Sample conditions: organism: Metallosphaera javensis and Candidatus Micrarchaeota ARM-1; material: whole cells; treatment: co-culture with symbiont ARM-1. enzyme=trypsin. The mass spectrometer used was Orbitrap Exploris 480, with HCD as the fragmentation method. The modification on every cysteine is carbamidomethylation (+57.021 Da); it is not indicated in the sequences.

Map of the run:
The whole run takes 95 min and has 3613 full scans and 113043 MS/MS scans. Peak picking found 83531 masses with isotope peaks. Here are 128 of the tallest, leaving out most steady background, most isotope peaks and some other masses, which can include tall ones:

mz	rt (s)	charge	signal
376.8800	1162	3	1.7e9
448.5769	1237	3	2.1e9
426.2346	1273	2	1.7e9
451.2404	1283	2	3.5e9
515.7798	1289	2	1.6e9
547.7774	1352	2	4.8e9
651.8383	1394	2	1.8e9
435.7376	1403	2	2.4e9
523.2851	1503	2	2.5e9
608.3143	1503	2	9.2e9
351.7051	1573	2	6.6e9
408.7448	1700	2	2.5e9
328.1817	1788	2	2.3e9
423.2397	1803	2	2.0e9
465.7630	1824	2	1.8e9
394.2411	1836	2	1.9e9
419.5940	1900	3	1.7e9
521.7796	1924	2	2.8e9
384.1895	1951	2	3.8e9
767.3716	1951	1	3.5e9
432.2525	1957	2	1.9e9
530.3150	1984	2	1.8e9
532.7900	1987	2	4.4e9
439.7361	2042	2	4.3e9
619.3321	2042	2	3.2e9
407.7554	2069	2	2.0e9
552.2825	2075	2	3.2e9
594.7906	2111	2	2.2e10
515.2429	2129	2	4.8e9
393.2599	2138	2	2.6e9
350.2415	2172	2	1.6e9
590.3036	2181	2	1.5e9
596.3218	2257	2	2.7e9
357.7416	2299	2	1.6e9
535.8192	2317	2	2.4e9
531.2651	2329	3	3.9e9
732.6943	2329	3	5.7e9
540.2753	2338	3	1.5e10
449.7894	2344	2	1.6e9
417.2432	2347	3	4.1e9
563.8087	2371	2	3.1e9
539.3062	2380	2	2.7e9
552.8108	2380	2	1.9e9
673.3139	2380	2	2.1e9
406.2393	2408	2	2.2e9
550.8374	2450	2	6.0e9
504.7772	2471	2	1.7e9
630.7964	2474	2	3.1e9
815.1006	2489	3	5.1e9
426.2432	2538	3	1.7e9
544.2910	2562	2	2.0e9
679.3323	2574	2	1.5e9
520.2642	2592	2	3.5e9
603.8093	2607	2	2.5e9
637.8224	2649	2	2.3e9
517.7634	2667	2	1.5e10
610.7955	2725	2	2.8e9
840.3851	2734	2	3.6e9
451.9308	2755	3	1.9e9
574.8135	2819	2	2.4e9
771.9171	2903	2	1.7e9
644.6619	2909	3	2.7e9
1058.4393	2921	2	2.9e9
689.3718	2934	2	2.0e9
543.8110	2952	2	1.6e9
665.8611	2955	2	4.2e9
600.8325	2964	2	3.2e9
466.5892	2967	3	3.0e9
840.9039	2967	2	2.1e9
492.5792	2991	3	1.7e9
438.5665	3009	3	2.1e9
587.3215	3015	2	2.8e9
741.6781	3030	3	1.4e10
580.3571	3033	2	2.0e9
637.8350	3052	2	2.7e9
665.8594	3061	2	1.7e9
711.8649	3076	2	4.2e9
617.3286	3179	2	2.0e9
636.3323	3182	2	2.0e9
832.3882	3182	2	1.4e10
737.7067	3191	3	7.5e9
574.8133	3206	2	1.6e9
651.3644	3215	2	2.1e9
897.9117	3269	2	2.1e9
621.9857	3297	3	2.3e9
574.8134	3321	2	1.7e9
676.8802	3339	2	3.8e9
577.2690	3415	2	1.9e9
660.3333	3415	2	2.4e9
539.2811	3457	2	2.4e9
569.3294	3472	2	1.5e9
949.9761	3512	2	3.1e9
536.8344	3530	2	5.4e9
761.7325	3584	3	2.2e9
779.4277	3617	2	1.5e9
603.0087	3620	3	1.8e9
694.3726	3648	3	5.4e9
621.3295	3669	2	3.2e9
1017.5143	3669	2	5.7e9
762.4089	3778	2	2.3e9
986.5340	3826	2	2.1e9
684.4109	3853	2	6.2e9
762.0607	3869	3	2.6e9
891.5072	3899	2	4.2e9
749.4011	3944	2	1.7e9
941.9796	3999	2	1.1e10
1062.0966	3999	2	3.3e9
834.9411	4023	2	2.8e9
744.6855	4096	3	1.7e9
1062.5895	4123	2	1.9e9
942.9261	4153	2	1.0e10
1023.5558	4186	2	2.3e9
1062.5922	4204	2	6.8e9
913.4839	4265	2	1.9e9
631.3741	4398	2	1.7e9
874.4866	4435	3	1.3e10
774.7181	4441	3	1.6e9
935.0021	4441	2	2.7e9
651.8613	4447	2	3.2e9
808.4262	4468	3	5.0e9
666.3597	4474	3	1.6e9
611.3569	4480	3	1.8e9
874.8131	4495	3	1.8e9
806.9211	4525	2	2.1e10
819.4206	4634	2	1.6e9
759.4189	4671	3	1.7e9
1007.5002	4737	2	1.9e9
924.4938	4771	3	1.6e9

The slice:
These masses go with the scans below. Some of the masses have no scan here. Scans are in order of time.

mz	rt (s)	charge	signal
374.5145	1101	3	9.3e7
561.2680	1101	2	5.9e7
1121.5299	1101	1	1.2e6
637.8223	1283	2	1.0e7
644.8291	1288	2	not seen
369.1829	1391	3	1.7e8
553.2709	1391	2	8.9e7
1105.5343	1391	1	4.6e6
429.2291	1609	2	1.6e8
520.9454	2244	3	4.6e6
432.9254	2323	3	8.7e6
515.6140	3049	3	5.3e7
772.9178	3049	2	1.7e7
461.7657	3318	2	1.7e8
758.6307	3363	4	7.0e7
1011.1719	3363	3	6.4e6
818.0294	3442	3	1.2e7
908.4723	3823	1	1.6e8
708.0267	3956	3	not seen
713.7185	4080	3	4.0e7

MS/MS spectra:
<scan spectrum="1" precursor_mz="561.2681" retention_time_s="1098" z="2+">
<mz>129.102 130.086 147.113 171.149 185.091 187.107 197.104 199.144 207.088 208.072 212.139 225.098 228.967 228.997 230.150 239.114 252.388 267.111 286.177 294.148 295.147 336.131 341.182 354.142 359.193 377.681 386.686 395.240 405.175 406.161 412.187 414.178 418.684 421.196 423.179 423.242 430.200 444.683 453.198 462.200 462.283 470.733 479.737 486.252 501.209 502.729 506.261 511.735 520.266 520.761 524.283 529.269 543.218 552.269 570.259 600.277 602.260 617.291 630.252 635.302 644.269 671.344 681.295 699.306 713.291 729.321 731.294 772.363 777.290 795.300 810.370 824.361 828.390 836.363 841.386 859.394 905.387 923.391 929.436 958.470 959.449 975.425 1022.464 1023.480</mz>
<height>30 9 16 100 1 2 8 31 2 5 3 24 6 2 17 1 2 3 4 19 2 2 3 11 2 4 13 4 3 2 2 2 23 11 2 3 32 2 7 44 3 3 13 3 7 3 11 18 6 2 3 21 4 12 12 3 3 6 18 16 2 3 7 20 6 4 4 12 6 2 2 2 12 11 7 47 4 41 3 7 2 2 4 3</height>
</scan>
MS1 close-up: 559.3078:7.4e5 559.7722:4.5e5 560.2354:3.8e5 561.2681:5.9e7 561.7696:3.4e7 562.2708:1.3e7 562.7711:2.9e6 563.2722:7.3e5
Fragment matches:
* 129.102 = y1-H2O
* 130.086 = y1-NH3
* 147.113 = y1
* 171.149 = a2
* 187.107 = int VS
* 197.104 = int SH-CO
* 199.144 = b2
* 207.088 = int SH-H2O
* 225.098 = int SH
* 230.150 = y2-CH4SO
* 239.114 = int HE-CO
* 267.111 = int HE
* 286.177 = b3
* 294.148 = y2
* 336.131 = int SHE-H2O
* 354.142 = int SHE
* 359.193 = y3-CH4SO
* 386.686 = y6-CH4SO++
* 406.161 = y3-NH3
* 414.178 = int HEF
* 418.684 = y6++
* 430.200 = y7-CH4SO++
* 453.198 = y7-H2O++
* 462.200 = y7++
* 479.737 = y8-CH4SO++
* 501.209 = int SHEF
* 502.729 = y8-H2O++
* 506.261 = y4-CH4SO
* 511.735 = y8++
* 529.269 = precursor-CH4SO++
* 543.218 = int HEFE
* 570.259 = y4
* 635.302 = y5-CH4SO
* 681.295 = y5-H2O
* 699.306 = y5
* 772.363 = y6-CH4SO
* 828.390 = b7
* 836.363 = y6
* 859.394 = y7-CH4SO
* 905.387 = y7-H2O
* 923.391 = y7
* 958.470 = y8-CH4SO
* 975.425 = b8
* 1022.464 = y8
Proposed sequence: VVSHEFEM[Oxidation]K, probability 0.99

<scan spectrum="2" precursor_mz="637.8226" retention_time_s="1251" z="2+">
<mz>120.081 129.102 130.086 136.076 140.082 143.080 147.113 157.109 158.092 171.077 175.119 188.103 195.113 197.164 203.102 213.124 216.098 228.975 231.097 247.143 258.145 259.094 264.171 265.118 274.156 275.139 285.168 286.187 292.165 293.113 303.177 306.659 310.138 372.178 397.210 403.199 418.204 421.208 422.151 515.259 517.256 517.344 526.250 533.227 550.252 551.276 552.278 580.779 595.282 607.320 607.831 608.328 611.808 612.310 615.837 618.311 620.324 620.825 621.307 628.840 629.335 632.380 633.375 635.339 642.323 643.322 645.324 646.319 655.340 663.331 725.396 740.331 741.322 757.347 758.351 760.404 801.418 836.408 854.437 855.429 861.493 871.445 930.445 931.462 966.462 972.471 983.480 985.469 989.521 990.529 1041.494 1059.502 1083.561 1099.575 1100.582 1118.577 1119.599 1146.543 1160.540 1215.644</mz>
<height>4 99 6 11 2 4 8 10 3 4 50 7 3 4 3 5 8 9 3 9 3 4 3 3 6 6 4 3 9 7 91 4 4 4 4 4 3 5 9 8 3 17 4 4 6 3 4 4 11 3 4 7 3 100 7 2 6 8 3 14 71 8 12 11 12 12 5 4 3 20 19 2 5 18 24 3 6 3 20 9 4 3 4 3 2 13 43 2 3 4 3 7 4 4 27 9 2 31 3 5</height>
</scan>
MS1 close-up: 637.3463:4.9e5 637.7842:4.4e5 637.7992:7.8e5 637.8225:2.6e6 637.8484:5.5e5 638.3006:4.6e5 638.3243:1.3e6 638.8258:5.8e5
Fragment matches: none made
Proposed sequence: unidentified

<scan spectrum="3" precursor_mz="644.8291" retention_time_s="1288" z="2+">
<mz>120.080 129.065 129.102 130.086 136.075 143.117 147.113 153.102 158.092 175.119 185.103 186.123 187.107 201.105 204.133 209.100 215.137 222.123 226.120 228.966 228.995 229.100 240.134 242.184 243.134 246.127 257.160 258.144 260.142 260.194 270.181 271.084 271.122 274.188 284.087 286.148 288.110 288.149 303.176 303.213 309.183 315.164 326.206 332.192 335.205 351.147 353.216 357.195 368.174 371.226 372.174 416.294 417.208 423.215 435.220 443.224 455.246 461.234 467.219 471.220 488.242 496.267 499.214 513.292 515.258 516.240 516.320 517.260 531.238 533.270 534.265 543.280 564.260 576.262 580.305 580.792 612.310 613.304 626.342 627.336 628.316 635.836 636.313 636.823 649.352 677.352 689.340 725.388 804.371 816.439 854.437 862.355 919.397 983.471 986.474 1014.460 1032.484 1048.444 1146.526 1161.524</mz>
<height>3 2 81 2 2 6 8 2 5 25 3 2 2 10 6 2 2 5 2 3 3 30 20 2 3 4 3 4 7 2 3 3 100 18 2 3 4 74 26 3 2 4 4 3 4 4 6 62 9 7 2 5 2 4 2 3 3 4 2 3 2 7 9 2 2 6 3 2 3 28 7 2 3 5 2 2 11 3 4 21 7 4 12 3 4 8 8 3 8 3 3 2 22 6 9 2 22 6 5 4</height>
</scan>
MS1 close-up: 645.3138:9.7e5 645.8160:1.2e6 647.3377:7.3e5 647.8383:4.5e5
Fragment matches: none made
Proposed sequence: no reliable match

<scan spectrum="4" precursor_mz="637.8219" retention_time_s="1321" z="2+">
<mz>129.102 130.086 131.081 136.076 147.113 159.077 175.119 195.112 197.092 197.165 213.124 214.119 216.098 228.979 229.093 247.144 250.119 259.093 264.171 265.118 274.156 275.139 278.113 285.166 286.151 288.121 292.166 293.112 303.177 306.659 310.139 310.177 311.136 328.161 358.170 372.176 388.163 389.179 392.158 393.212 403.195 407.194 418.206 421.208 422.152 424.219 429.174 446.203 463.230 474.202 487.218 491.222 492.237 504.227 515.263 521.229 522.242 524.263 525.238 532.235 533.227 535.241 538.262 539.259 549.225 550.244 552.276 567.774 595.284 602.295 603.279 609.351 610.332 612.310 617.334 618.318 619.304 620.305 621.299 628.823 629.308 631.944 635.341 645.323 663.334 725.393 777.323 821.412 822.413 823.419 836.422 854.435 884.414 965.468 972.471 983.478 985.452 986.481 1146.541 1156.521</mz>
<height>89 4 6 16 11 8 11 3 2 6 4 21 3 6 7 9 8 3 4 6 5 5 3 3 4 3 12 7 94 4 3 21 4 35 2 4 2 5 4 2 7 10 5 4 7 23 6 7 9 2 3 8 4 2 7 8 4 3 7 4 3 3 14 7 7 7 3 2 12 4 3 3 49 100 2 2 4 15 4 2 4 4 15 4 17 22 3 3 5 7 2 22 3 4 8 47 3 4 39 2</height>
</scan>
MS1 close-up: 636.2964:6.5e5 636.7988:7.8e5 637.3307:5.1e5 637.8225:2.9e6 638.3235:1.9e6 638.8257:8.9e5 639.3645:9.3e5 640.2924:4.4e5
Fragment matches: none made
Proposed sequence: no reliable match

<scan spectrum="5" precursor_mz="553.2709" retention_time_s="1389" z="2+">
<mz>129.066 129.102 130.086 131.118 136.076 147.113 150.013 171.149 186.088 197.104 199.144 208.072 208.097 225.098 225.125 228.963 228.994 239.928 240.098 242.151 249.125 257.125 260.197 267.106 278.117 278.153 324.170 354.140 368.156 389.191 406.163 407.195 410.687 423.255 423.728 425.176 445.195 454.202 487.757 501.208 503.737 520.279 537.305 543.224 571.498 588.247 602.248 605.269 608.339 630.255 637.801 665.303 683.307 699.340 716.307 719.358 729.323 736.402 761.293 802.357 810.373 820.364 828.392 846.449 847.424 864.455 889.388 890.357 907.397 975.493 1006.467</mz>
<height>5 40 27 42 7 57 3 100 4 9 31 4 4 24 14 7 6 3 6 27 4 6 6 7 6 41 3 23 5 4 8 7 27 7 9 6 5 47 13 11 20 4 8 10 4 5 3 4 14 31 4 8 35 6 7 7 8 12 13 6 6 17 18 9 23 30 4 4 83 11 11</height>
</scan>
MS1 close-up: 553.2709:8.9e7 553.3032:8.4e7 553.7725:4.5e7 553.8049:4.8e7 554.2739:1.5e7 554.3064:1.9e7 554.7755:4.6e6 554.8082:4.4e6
Compared with scan 1, the neutral mass is about 15.99 Da lighter. Shared peaks include that scan's b2, b7 and y1. Moved by the same mass, divided by the ion's charge: scan 1's y2 to 278.153, y5 to 683.307, y6 to 820.364, y6++ to 410.687, y7 to 907.397.
Fragment matches:
* 129.102 = y1-H2O
* 130.086 = y1-NH3
* 147.113 = y1
* 171.149 = a2
* 197.104 = int SH-CO
* 199.144 = b2
* 225.098 = int SH
* 267.106 = int HE
* 278.153 = y2
* 354.140 = int SHE
* 406.163 = int EFE
* 407.195 = y3
* 410.687 = y6++
* 445.195 = y7-H2O++
* 454.202 = y7++
* 501.208 = int SHEF
* 503.737 = y8++
* 543.224 = int HEFE
* 665.303 = y5-H2O
* 683.307 = y5
* 699.340 = b6
* 802.357 = y6-H2O
* 810.373 = b7-H2O
* 820.364 = y6
* 828.392 = b7
* 889.388 = y7-H2O
* 907.397 = y7
* 1006.467 = y8
Proposed sequence: VVSHEFEMK, probability 0.99

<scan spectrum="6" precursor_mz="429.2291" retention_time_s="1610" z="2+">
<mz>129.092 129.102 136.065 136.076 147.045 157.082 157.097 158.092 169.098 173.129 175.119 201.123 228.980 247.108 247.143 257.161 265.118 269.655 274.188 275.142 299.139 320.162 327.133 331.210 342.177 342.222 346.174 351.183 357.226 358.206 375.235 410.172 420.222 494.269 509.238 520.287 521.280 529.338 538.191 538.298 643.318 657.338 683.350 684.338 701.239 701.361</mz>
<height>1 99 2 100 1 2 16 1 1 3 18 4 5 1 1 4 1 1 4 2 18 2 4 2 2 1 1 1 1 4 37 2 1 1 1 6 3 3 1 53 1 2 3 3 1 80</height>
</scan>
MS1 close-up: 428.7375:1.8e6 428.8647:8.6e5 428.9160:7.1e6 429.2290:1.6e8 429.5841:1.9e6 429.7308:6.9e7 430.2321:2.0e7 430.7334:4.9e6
Fragment matches:
* 129.102 = a2
* 136.076 = immonium Y
* 157.097 = b2
* 158.092 = y1-NH3
* 173.129 = int TV-CO
* 175.119 = y1
* 201.123 = int TV
* 247.108 = int YT-H2O
* 257.161 = y2-NH3
* 265.118 = int YT
* 269.655 = y4++
* 274.188 = y2
* 299.139 = int YY-CO
* 320.162 = b3
* 327.133 = int YY
* 342.177 = y5-H2O++
* 351.183 = y5++
* 357.226 = y3-H2O
* 358.206 = y3-NH3
* 375.235 = y3
* 420.222 = precursor-H2O++
* 520.287 = y4-H2O
* 538.298 = y4
* 684.338 = y5-NH3
* 701.361 = y5
Proposed sequence: GVYYTVR, probability 0.80; alternatively something unlisted, probability 0.20

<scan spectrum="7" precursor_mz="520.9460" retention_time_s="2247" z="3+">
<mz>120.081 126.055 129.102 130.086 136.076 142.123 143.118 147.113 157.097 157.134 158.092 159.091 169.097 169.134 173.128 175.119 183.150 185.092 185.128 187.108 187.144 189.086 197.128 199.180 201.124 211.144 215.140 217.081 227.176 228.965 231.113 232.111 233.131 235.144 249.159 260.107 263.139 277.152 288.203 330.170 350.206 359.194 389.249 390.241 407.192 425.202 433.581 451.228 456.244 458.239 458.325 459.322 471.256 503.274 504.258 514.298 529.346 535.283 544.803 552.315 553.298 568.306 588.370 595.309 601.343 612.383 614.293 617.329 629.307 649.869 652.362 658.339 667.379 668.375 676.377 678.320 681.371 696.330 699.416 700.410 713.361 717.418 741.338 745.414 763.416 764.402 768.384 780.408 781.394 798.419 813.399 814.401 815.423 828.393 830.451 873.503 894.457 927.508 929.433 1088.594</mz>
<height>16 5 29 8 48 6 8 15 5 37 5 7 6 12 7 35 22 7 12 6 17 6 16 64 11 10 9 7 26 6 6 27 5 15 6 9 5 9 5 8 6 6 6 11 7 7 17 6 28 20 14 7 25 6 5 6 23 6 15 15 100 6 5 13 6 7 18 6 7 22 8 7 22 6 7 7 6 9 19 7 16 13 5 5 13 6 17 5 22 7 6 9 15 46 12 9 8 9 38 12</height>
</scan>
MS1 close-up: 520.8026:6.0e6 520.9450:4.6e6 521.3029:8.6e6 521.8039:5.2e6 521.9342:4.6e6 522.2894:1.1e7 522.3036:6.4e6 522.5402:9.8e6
Fragment matches:
* 158.092 = y1-NH3
* 175.119 = y1
* 288.203 = y2
* 471.256 = b4
* 529.346 = y5
* 568.306 = b5
* 612.383 = y6-CH4SO
* 667.379 = b6
* 676.377 = y6
* 699.416 = y7-CH4SO
* 763.416 = y7
* 780.408 = b7-H2O
* 781.394 = b7-NH3
* 798.419 = b7
* 830.451 = y8-CH4SO
* 894.457 = y8
Proposed sequence: KENVPVMSM[Oxidation]AGLIR, probability 0.90

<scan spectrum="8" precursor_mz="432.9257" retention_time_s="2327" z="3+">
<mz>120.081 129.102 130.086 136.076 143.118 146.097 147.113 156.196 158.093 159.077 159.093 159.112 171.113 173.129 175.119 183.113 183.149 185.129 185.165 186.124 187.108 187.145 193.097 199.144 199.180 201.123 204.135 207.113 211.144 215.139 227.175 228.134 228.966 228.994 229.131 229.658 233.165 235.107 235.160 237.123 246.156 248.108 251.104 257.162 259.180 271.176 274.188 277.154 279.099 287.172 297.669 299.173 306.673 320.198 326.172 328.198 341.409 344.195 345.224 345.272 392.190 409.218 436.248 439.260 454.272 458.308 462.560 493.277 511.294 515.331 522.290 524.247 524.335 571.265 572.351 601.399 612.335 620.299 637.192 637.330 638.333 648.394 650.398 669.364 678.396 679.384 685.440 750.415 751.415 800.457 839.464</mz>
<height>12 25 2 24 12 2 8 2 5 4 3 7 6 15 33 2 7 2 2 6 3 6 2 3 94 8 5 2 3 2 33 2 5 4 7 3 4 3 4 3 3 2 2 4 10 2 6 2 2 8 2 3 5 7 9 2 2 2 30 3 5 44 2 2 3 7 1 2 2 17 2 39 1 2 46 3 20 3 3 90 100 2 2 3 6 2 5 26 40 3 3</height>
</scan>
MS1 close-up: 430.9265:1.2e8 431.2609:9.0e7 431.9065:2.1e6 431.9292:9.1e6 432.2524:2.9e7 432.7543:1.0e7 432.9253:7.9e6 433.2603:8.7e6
Fragment matches:
* 158.093 = y1-NH3
* 159.077 = b2
* 175.119 = y1
* 228.134 = int LGG
* 229.658 = y4++
* 257.162 = y2-NH3
* 259.180 = a3
* 274.188 = y2
* 287.172 = b3
* 297.669 = b6-H2O++
* 299.173 = int GGLA
* 306.673 = b6++
* 326.172 = int PID
* 328.198 = y3-NH3
* 345.224 = y3
* 458.308 = y4
* 515.331 = y5
* 572.351 = y6
* 612.335 = b6
* 685.440 = y7
* 800.457 = y8
* 839.464 = b9
Proposed sequence: TGKPIDLGGLAVR, probability 0.99

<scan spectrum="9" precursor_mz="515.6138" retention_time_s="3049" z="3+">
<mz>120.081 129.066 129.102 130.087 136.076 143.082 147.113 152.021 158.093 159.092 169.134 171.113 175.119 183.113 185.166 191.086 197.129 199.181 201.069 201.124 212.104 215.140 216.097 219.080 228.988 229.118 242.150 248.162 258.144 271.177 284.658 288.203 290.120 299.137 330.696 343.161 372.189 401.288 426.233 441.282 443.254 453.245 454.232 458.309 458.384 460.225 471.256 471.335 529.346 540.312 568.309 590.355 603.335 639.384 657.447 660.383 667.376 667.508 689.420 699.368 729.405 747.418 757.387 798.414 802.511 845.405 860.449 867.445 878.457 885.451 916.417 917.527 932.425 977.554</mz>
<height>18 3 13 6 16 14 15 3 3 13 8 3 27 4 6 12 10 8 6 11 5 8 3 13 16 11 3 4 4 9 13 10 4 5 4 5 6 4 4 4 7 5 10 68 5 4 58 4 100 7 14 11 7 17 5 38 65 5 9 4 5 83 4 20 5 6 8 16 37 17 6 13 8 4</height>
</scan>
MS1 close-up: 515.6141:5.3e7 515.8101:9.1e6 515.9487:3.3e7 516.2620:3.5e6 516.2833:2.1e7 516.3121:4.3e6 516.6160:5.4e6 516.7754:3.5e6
Relative to scan 7, this peptide measures about 16.00 Da lighter. The peaks in common include that scan's b4, b5, b6, b7, y1, y2 and y5. Shifted by that mass: scan 7's y6 to 660.383, y7 to 747.418, y8 to 878.457.
Fragment matches:
* 129.066 = int AG
* 158.093 = y1-NH3
* 169.134 = int VP-CO
* 171.113 = int GL
* 175.119 = y1
* 191.086 = int MS-CO
* 197.129 = int VP
* 201.069 = int MS-H2O
* 219.080 = int MS
* 242.150 = int AGL
* 258.144 = b2
* 271.177 = y2-NH3
* 284.658 = b5++
* 288.203 = y2
* 290.120 = int SMA
* 330.696 = y6++
* 343.161 = int ENV
* 372.189 = b3
* 401.288 = y3
* 441.282 = y4-NH3
* 453.245 = b4-H2O
* 454.232 = b4-NH3
* 458.309 = y4
* 471.256 = b4
* 529.346 = y5
* 540.312 = a5
* 568.309 = b5
* 639.384 = a6
* 660.383 = y6
* 667.376 = b6
* 729.405 = y7-H2O
* 747.418 = y7
* 798.414 = b7
* 860.449 = y8-H2O
* 867.445 = b8-H2O
* 878.457 = y8
* 885.451 = b8
Proposed sequence: KENVPVMSMAGLIR, probability 0.99

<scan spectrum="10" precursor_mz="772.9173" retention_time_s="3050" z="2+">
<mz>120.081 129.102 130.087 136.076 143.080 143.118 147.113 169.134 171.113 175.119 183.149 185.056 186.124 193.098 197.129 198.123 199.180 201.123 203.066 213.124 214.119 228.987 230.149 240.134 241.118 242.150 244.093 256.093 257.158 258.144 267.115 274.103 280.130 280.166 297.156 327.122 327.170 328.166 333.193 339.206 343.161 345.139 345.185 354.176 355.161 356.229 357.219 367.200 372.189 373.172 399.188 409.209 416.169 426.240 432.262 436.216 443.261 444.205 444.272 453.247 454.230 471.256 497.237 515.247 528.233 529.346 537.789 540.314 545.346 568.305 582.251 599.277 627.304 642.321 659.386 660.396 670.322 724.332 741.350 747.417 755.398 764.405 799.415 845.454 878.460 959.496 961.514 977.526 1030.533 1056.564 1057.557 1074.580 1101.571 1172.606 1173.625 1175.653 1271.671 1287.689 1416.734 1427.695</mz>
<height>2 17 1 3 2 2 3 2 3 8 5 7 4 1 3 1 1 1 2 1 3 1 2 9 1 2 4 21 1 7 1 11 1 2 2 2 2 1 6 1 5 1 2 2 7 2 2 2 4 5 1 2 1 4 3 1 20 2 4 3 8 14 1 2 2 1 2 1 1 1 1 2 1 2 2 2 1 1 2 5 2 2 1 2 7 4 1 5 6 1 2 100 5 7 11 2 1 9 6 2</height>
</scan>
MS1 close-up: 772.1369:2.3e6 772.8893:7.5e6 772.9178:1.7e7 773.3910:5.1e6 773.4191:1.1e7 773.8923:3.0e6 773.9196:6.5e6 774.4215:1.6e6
The same neutral mass as scan 9, at another charge and at about the same time. The peaks in common include that scan's b2, b3, b4, b5, y1, y5, y7 and y8.
Fragment matches:
* 143.118 = int GL-CO
* 169.134 = int VP-CO
* 171.113 = int GL
* 175.119 = y1
* 186.124 = int NV-CO
* 197.129 = int VP
* 214.119 = int NV
* 230.149 = a2
* 240.134 = b2-H2O
* 241.118 = b2-NH3
* 242.150 = int AGL
* 244.093 = int EN
* 258.144 = b2
* 328.166 = int PVM
* 343.161 = int ENV
* 354.176 = b3-H2O
* 355.161 = b3-NH3
* 372.189 = b3
* 443.261 = a4
* 453.247 = b4-H2O
* 454.230 = b4-NH3
* 471.256 = b4
* 529.346 = y5
* 537.789 = y10++
* 540.314 = a5
* 568.305 = b5
* 747.417 = y7
* 764.405 = precursor-NH3++
* 878.460 = y8
* 977.526 = y9
* 1056.564 = y10-H2O
* 1057.557 = y10-NH3
* 1074.580 = y10
* 1287.689 = y12
* 1416.734 = y13
Proposed sequence: KENVPVMSMAGLIR, probability 0.99

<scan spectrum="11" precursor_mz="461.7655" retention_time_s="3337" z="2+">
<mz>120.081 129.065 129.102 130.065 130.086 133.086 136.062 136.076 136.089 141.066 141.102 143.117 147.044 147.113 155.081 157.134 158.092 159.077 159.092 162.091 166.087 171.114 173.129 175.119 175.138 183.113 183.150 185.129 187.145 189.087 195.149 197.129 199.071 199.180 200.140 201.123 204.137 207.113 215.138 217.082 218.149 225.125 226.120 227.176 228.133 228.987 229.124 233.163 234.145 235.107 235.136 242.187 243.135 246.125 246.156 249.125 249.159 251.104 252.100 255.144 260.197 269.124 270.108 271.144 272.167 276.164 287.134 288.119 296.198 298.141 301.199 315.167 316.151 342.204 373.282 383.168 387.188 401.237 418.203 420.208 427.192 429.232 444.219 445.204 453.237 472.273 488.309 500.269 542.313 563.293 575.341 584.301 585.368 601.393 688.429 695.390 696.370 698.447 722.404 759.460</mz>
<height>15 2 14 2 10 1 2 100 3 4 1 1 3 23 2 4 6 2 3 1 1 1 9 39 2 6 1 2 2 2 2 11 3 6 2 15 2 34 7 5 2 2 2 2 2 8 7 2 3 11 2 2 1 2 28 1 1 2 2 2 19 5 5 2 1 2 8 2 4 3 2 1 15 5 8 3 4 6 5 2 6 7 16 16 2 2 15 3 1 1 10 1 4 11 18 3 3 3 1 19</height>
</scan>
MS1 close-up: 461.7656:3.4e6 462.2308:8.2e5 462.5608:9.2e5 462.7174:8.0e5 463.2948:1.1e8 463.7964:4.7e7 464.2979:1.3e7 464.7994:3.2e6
Fragment matches:
* 129.102 = y1-H2O
* 130.086 = y1-NH3
* 136.076 = immonium Y
* 147.113 = y1
* 207.113 = a2
* 235.107 = b2
* 242.187 = y2-H2O
* 260.197 = y2
* 298.141 = int LSD-H2O
* 316.151 = int LSD
* 342.204 = int DIL
* 373.282 = y3
* 387.188 = int ALSD
* 429.232 = int LSDI
* 488.309 = y4
* 575.341 = y5
* 688.429 = y6
* 759.460 = y7
Proposed sequence: YALSDILK, probability 0.99

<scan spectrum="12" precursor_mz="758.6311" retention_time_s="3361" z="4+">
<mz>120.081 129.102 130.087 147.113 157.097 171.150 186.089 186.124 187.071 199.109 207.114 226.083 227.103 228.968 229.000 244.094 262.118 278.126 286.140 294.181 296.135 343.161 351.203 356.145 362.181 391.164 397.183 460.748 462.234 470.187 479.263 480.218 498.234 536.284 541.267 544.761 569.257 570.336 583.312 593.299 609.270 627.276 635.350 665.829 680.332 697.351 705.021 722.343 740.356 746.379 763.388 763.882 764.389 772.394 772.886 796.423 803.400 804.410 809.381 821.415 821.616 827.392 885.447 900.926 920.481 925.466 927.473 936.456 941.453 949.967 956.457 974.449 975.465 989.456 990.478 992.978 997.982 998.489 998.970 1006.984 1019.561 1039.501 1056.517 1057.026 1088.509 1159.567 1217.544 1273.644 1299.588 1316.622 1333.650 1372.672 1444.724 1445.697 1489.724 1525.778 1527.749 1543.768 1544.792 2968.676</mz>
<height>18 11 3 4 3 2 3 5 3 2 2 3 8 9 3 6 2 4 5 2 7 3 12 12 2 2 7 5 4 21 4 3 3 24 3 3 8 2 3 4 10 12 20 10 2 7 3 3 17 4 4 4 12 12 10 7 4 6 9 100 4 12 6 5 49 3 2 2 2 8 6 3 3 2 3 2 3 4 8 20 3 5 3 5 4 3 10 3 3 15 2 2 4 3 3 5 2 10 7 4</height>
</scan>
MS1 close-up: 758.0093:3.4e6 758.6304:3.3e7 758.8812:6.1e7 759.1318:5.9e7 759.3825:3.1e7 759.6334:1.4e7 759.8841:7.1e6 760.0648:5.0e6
Fragment matches:
* 120.081 = immonium F
* 129.102 = y1-H2O
* 130.087 = y1-NH3
* 147.113 = y1
* 157.097 = int VG
* 186.089 = int GQ
* 187.071 = int GE
* 199.109 = int PE-CO
* 226.083 = int NE-H2O
* 227.103 = int PE
* 244.094 = int NE
* 262.118 = int FN
* 278.126 = b3-H2O
* 286.140 = int VGE
* 294.181 = y2
* 296.135 = b3
* 343.161 = int NEV
* 351.203 = y3
* 356.145 = int PEE
* 391.164 = int FNE
* 397.183 = b4
* 460.748 = y9++
* 462.234 = y4-NH3
* 470.187 = int PEEN
* 479.263 = y4
* 480.218 = b5-H2O
* 498.234 = b5
* 536.284 = y5
* 544.761 = b10++
* 569.257 = int PEENV
* 609.270 = b11++
* 627.276 = b6
* 635.350 = y6
* 722.343 = b7-H2O
* 740.356 = b7
* 746.379 = y7-H2O
* 763.388 = b14-H2O++
* 763.882 = b14-NH3++
* 764.389 = y7
* 772.394 = b14++
* 803.400 = y8-H2O
* 809.381 = b8-H2O
* 821.415 = y8
* 827.392 = b8
* 885.447 = b16++
* 920.481 = y9
* 941.453 = b17-NH3++
* 949.967 = b17++
* 956.457 = b9-H2O
* 974.449 = b9
* 997.982 = b18-H2O++
* 998.489 = b18-H2O++ M+1
* 1006.984 = b18++
* 1019.561 = y10
* 1056.517 = b19++
* 1057.026 = b19++ M+1
* 1088.509 = b10
* 1217.544 = b11
* 1299.588 = b12-NH3
* 1316.622 = b12
* 1444.724 = b13
* 1525.778 = b14-H2O
* 1543.768 = b14
Proposed sequence: ASHTTEISFNEVKVPEENVVGEVGQGFK, probability 0.99

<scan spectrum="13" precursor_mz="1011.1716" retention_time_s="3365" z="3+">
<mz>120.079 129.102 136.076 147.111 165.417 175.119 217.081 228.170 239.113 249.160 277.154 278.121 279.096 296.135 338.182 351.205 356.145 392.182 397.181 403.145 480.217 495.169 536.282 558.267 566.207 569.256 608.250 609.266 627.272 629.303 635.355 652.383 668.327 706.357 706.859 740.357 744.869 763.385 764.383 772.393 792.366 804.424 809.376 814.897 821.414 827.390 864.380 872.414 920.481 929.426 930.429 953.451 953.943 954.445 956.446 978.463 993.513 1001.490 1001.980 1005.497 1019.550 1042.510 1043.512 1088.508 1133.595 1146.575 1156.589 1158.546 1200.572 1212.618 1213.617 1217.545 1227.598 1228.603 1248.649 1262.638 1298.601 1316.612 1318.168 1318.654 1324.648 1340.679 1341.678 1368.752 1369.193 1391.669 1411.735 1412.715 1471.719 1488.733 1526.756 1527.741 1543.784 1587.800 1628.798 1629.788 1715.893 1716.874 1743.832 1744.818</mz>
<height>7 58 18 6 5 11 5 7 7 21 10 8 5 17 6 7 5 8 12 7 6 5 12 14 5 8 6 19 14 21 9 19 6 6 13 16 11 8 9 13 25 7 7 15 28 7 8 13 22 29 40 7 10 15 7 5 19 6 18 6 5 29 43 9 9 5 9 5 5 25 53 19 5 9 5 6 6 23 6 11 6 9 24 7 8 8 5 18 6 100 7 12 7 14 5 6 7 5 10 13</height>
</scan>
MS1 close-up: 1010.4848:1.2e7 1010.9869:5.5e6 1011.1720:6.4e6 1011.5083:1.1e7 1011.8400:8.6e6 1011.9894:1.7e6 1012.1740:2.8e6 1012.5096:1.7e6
Same neutral mass as scan 12, at another charge and at about the same time. Recurring here: that scan's b14++, y1, y3, y5, y6, y8, y9 and y10.
Fragment matches:
* 120.079 = immonium F
* 129.102 = y1-H2O
* 147.111 = y1
* 277.154 = y2-NH3
* 278.121 = b3-H2O
* 296.135 = b3
* 351.205 = y3
* 356.145 = int PEE
* 397.181 = b4
* 480.217 = b5-H2O
* 536.282 = y5
* 569.256 = int PEENV
* 627.272 = b6
* 635.355 = y6
* 668.327 = int PEENVV
* 740.357 = b7
* 744.869 = y14++
* 763.385 = b14-H2O++
* 772.393 = b14++
* 809.376 = b8-H2O
* 821.414 = y8
* 827.390 = b8
* 920.481 = y9
* 956.446 = b9-H2O
* 1005.497 = precursor-NH3+++
* 1019.550 = y10
* 1088.508 = b10
* 1133.595 = y11
* 1146.575 = y21++
* 1217.545 = b11
* 1262.638 = y12
* 1298.601 = b12-H2O
* 1316.612 = b12
* 1318.168 = y24++
* 1391.669 = y13
* 1471.719 = y14-NH3
* 1488.733 = y14
* 1526.756 = b14-NH3
* 1543.784 = b14
* 1587.800 = y15
* 1715.893 = y16
Proposed sequence: ASHTTEISFNEVKVPEENVVGEVGQGFK, probability 0.99

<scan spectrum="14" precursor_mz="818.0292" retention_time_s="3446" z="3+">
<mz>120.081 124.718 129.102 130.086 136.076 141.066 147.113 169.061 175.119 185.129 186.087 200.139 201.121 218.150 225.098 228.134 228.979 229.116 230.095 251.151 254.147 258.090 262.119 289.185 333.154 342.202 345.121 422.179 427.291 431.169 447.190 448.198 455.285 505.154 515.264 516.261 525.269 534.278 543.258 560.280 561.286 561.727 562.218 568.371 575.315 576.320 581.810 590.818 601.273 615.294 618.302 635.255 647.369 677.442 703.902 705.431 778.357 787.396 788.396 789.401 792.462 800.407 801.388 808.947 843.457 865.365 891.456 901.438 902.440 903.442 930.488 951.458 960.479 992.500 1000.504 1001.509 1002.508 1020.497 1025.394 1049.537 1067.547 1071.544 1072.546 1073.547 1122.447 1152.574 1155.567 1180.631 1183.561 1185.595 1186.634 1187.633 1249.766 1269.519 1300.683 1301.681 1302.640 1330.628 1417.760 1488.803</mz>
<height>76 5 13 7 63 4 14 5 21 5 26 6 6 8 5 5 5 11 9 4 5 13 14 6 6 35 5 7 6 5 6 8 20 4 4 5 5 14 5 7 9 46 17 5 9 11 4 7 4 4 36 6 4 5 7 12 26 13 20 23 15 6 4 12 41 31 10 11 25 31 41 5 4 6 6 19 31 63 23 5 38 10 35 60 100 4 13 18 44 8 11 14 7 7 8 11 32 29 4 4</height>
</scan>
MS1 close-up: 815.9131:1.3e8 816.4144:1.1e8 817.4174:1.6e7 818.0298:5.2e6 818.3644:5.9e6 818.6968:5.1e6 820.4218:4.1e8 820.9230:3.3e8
Fragment matches:
* 120.081 = immonium F
* 136.076 = immonium Y
* 175.119 = y1
* 345.121 = int PCS
* 422.179 = y3
* 505.154 = int PCSC
* 561.727 = y9++
* 601.273 = y5-NH3
* 618.302 = y5
* 635.255 = y10++
* 865.365 = y7
* 891.456 = b7
* 992.500 = a8
* 1020.497 = b8
* 1025.394 = y8
* 1122.447 = y9
* 1155.567 = a9
* 1183.561 = b9
* 1269.519 = y10
* 1302.640 = a10
* 1330.628 = b10
Proposed sequence: TYRLEDLEYFPCSCPVCSR, probability 0.99

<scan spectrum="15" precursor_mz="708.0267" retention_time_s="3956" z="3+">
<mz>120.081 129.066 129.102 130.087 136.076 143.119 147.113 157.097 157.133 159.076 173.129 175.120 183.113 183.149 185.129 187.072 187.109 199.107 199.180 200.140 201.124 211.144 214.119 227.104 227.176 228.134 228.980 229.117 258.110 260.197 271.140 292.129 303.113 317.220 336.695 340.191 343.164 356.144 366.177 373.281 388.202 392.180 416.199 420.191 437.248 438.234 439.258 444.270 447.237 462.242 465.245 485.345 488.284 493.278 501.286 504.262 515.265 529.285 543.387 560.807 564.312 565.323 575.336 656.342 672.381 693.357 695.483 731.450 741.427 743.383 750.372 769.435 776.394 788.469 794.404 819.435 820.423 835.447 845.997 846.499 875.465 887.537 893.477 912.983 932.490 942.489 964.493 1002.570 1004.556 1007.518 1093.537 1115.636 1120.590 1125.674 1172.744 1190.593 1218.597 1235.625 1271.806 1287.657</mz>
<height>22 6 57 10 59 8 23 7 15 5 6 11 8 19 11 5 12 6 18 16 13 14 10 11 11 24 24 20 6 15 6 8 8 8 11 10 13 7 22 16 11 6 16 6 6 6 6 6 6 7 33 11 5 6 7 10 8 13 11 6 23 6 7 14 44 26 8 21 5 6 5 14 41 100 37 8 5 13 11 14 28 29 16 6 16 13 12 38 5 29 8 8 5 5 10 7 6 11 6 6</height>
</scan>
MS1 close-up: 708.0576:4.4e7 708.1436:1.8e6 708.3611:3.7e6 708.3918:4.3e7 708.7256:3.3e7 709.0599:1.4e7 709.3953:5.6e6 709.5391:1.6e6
Fragment matches:
* 136.076 = immonium Y
* 175.120 = y1
* 336.695 = y5++
* 462.242 = y3
* 493.278 = b4
* 575.336 = y4
* 656.342 = b5
* 672.381 = y5
* 741.427 = a6
* 769.435 = b6
* 835.447 = y6
* 932.490 = b7
* 964.493 = y7
* 1093.537 = y8
* 1190.593 = y9
Proposed sequence: EIIHYLYPEEYPLWTR, probability 0.99
Looks chimeric with: VEHVVETVNLDVGGMGIILK, charge 3, m/z 708.06; its peaks: y1 147.113, b2 229.117, y2 260.197, b3 366.177, y3 373.281, b4 465.245, y5 543.387, b5 564.312, b6 693.357, y7 731.450, y8 788.469, b7 794.404, y9 887.537, b8 893.477, y10 1002.570, b9 1007.518, b11 1235.625

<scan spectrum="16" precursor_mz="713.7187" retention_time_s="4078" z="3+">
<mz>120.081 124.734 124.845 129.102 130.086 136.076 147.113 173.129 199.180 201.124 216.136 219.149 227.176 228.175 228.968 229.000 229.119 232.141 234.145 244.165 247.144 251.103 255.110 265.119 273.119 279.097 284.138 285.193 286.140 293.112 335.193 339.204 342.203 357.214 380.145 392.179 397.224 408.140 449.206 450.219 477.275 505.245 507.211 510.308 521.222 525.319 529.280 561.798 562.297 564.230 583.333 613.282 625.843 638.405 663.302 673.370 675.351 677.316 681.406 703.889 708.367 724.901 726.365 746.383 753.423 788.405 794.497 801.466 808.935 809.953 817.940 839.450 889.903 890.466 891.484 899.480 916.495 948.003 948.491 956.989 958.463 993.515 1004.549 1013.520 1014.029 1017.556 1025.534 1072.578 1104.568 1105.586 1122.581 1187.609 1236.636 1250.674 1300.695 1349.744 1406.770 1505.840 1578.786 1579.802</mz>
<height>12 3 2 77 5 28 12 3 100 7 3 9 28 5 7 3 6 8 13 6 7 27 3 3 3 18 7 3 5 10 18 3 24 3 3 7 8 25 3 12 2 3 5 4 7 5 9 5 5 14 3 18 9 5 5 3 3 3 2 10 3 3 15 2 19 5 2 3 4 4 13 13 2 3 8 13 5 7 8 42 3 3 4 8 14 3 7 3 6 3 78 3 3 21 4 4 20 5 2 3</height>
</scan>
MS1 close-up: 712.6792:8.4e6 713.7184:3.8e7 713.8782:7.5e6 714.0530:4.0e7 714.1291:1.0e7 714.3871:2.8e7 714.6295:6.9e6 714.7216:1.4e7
Fragment matches:
* 129.102 = y1-H2O
* 130.086 = y1-NH3
* 136.076 = immonium Y
* 147.113 = y1
* 199.180 = a2
* 201.124 = int LD-CO
* 216.136 = y2-H2O
* 227.176 = b2
* 229.119 = int LD
* 234.145 = y2
* 251.103 = int DY-CO
* 265.119 = int YE-CO
* 279.097 = int DY
* 284.138 = int PW
* 285.193 = int GVK
* 286.140 = int EVG
* 293.112 = int YE
* 335.193 = y3
* 342.203 = b3
* 380.145 = int YDT
* 392.179 = int LDY
* 397.224 = int PWL
* 408.140 = int DYE
* 449.206 = int YEVG
* 450.219 = y4
* 507.211 = int DYEV
* 510.308 = int PWLL
* 521.222 = int LDYE
* 525.319 = int KPWL
* 561.798 = y9++
* 562.297 = y9++ M+1
* 613.282 = y5
* 625.843 = y10++
* 673.370 = int PWLLY
* 703.889 = y12++
* 726.365 = y6
* 753.423 = y13++
* 808.935 = y14-H2O++
* 817.940 = y14++
* 839.450 = y7
* 890.466 = y15-H2O++
* 899.480 = y15++
* 956.989 = y16++
* 1013.520 = y17++
* 1014.029 = y17++ M+1
* 1017.556 = b9
* 1025.534 = y8
* 1104.568 = y9-H2O
* 1122.581 = y9
* 1250.674 = y10
* 1300.695 = b11
* 1349.744 = y11
* 1406.770 = y12
* 1505.840 = y13
Proposed sequence: LLDYEVGVKPWLLYDTSK, probability 0.99

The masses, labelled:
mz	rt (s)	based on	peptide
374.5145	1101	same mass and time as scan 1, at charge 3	VVSHEFEM[Oxidation]K
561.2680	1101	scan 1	VVSHEFEM[Oxidation]K
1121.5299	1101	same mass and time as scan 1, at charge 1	VVSHEFEM[Oxidation]K
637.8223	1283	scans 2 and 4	unknown
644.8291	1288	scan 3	unknown
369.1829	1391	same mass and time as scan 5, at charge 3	VVSHEFEMK
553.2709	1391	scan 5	VVSHEFEMK
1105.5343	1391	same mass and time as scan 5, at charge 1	VVSHEFEMK
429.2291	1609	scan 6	GVYYTVR (uncertain)
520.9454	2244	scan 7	KENVPVMSM[Oxidation]AGLIR
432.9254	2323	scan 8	TGKPIDLGGLAVR
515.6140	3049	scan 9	KENVPVMSMAGLIR
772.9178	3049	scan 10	KENVPVMSMAGLIR
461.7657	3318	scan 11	YALSDILK
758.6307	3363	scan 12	ASHTTEISFNEVKVPEENVVGEVGQGFK
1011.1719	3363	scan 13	ASHTTEISFNEVKVPEENVVGEVGQGFK
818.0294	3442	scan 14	TYRLEDLEYFPCSCPVCSR
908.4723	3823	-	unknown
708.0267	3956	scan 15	EIIHYLYPEEYPLWTR
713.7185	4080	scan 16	LLDYEVGVKPWLLYDTSK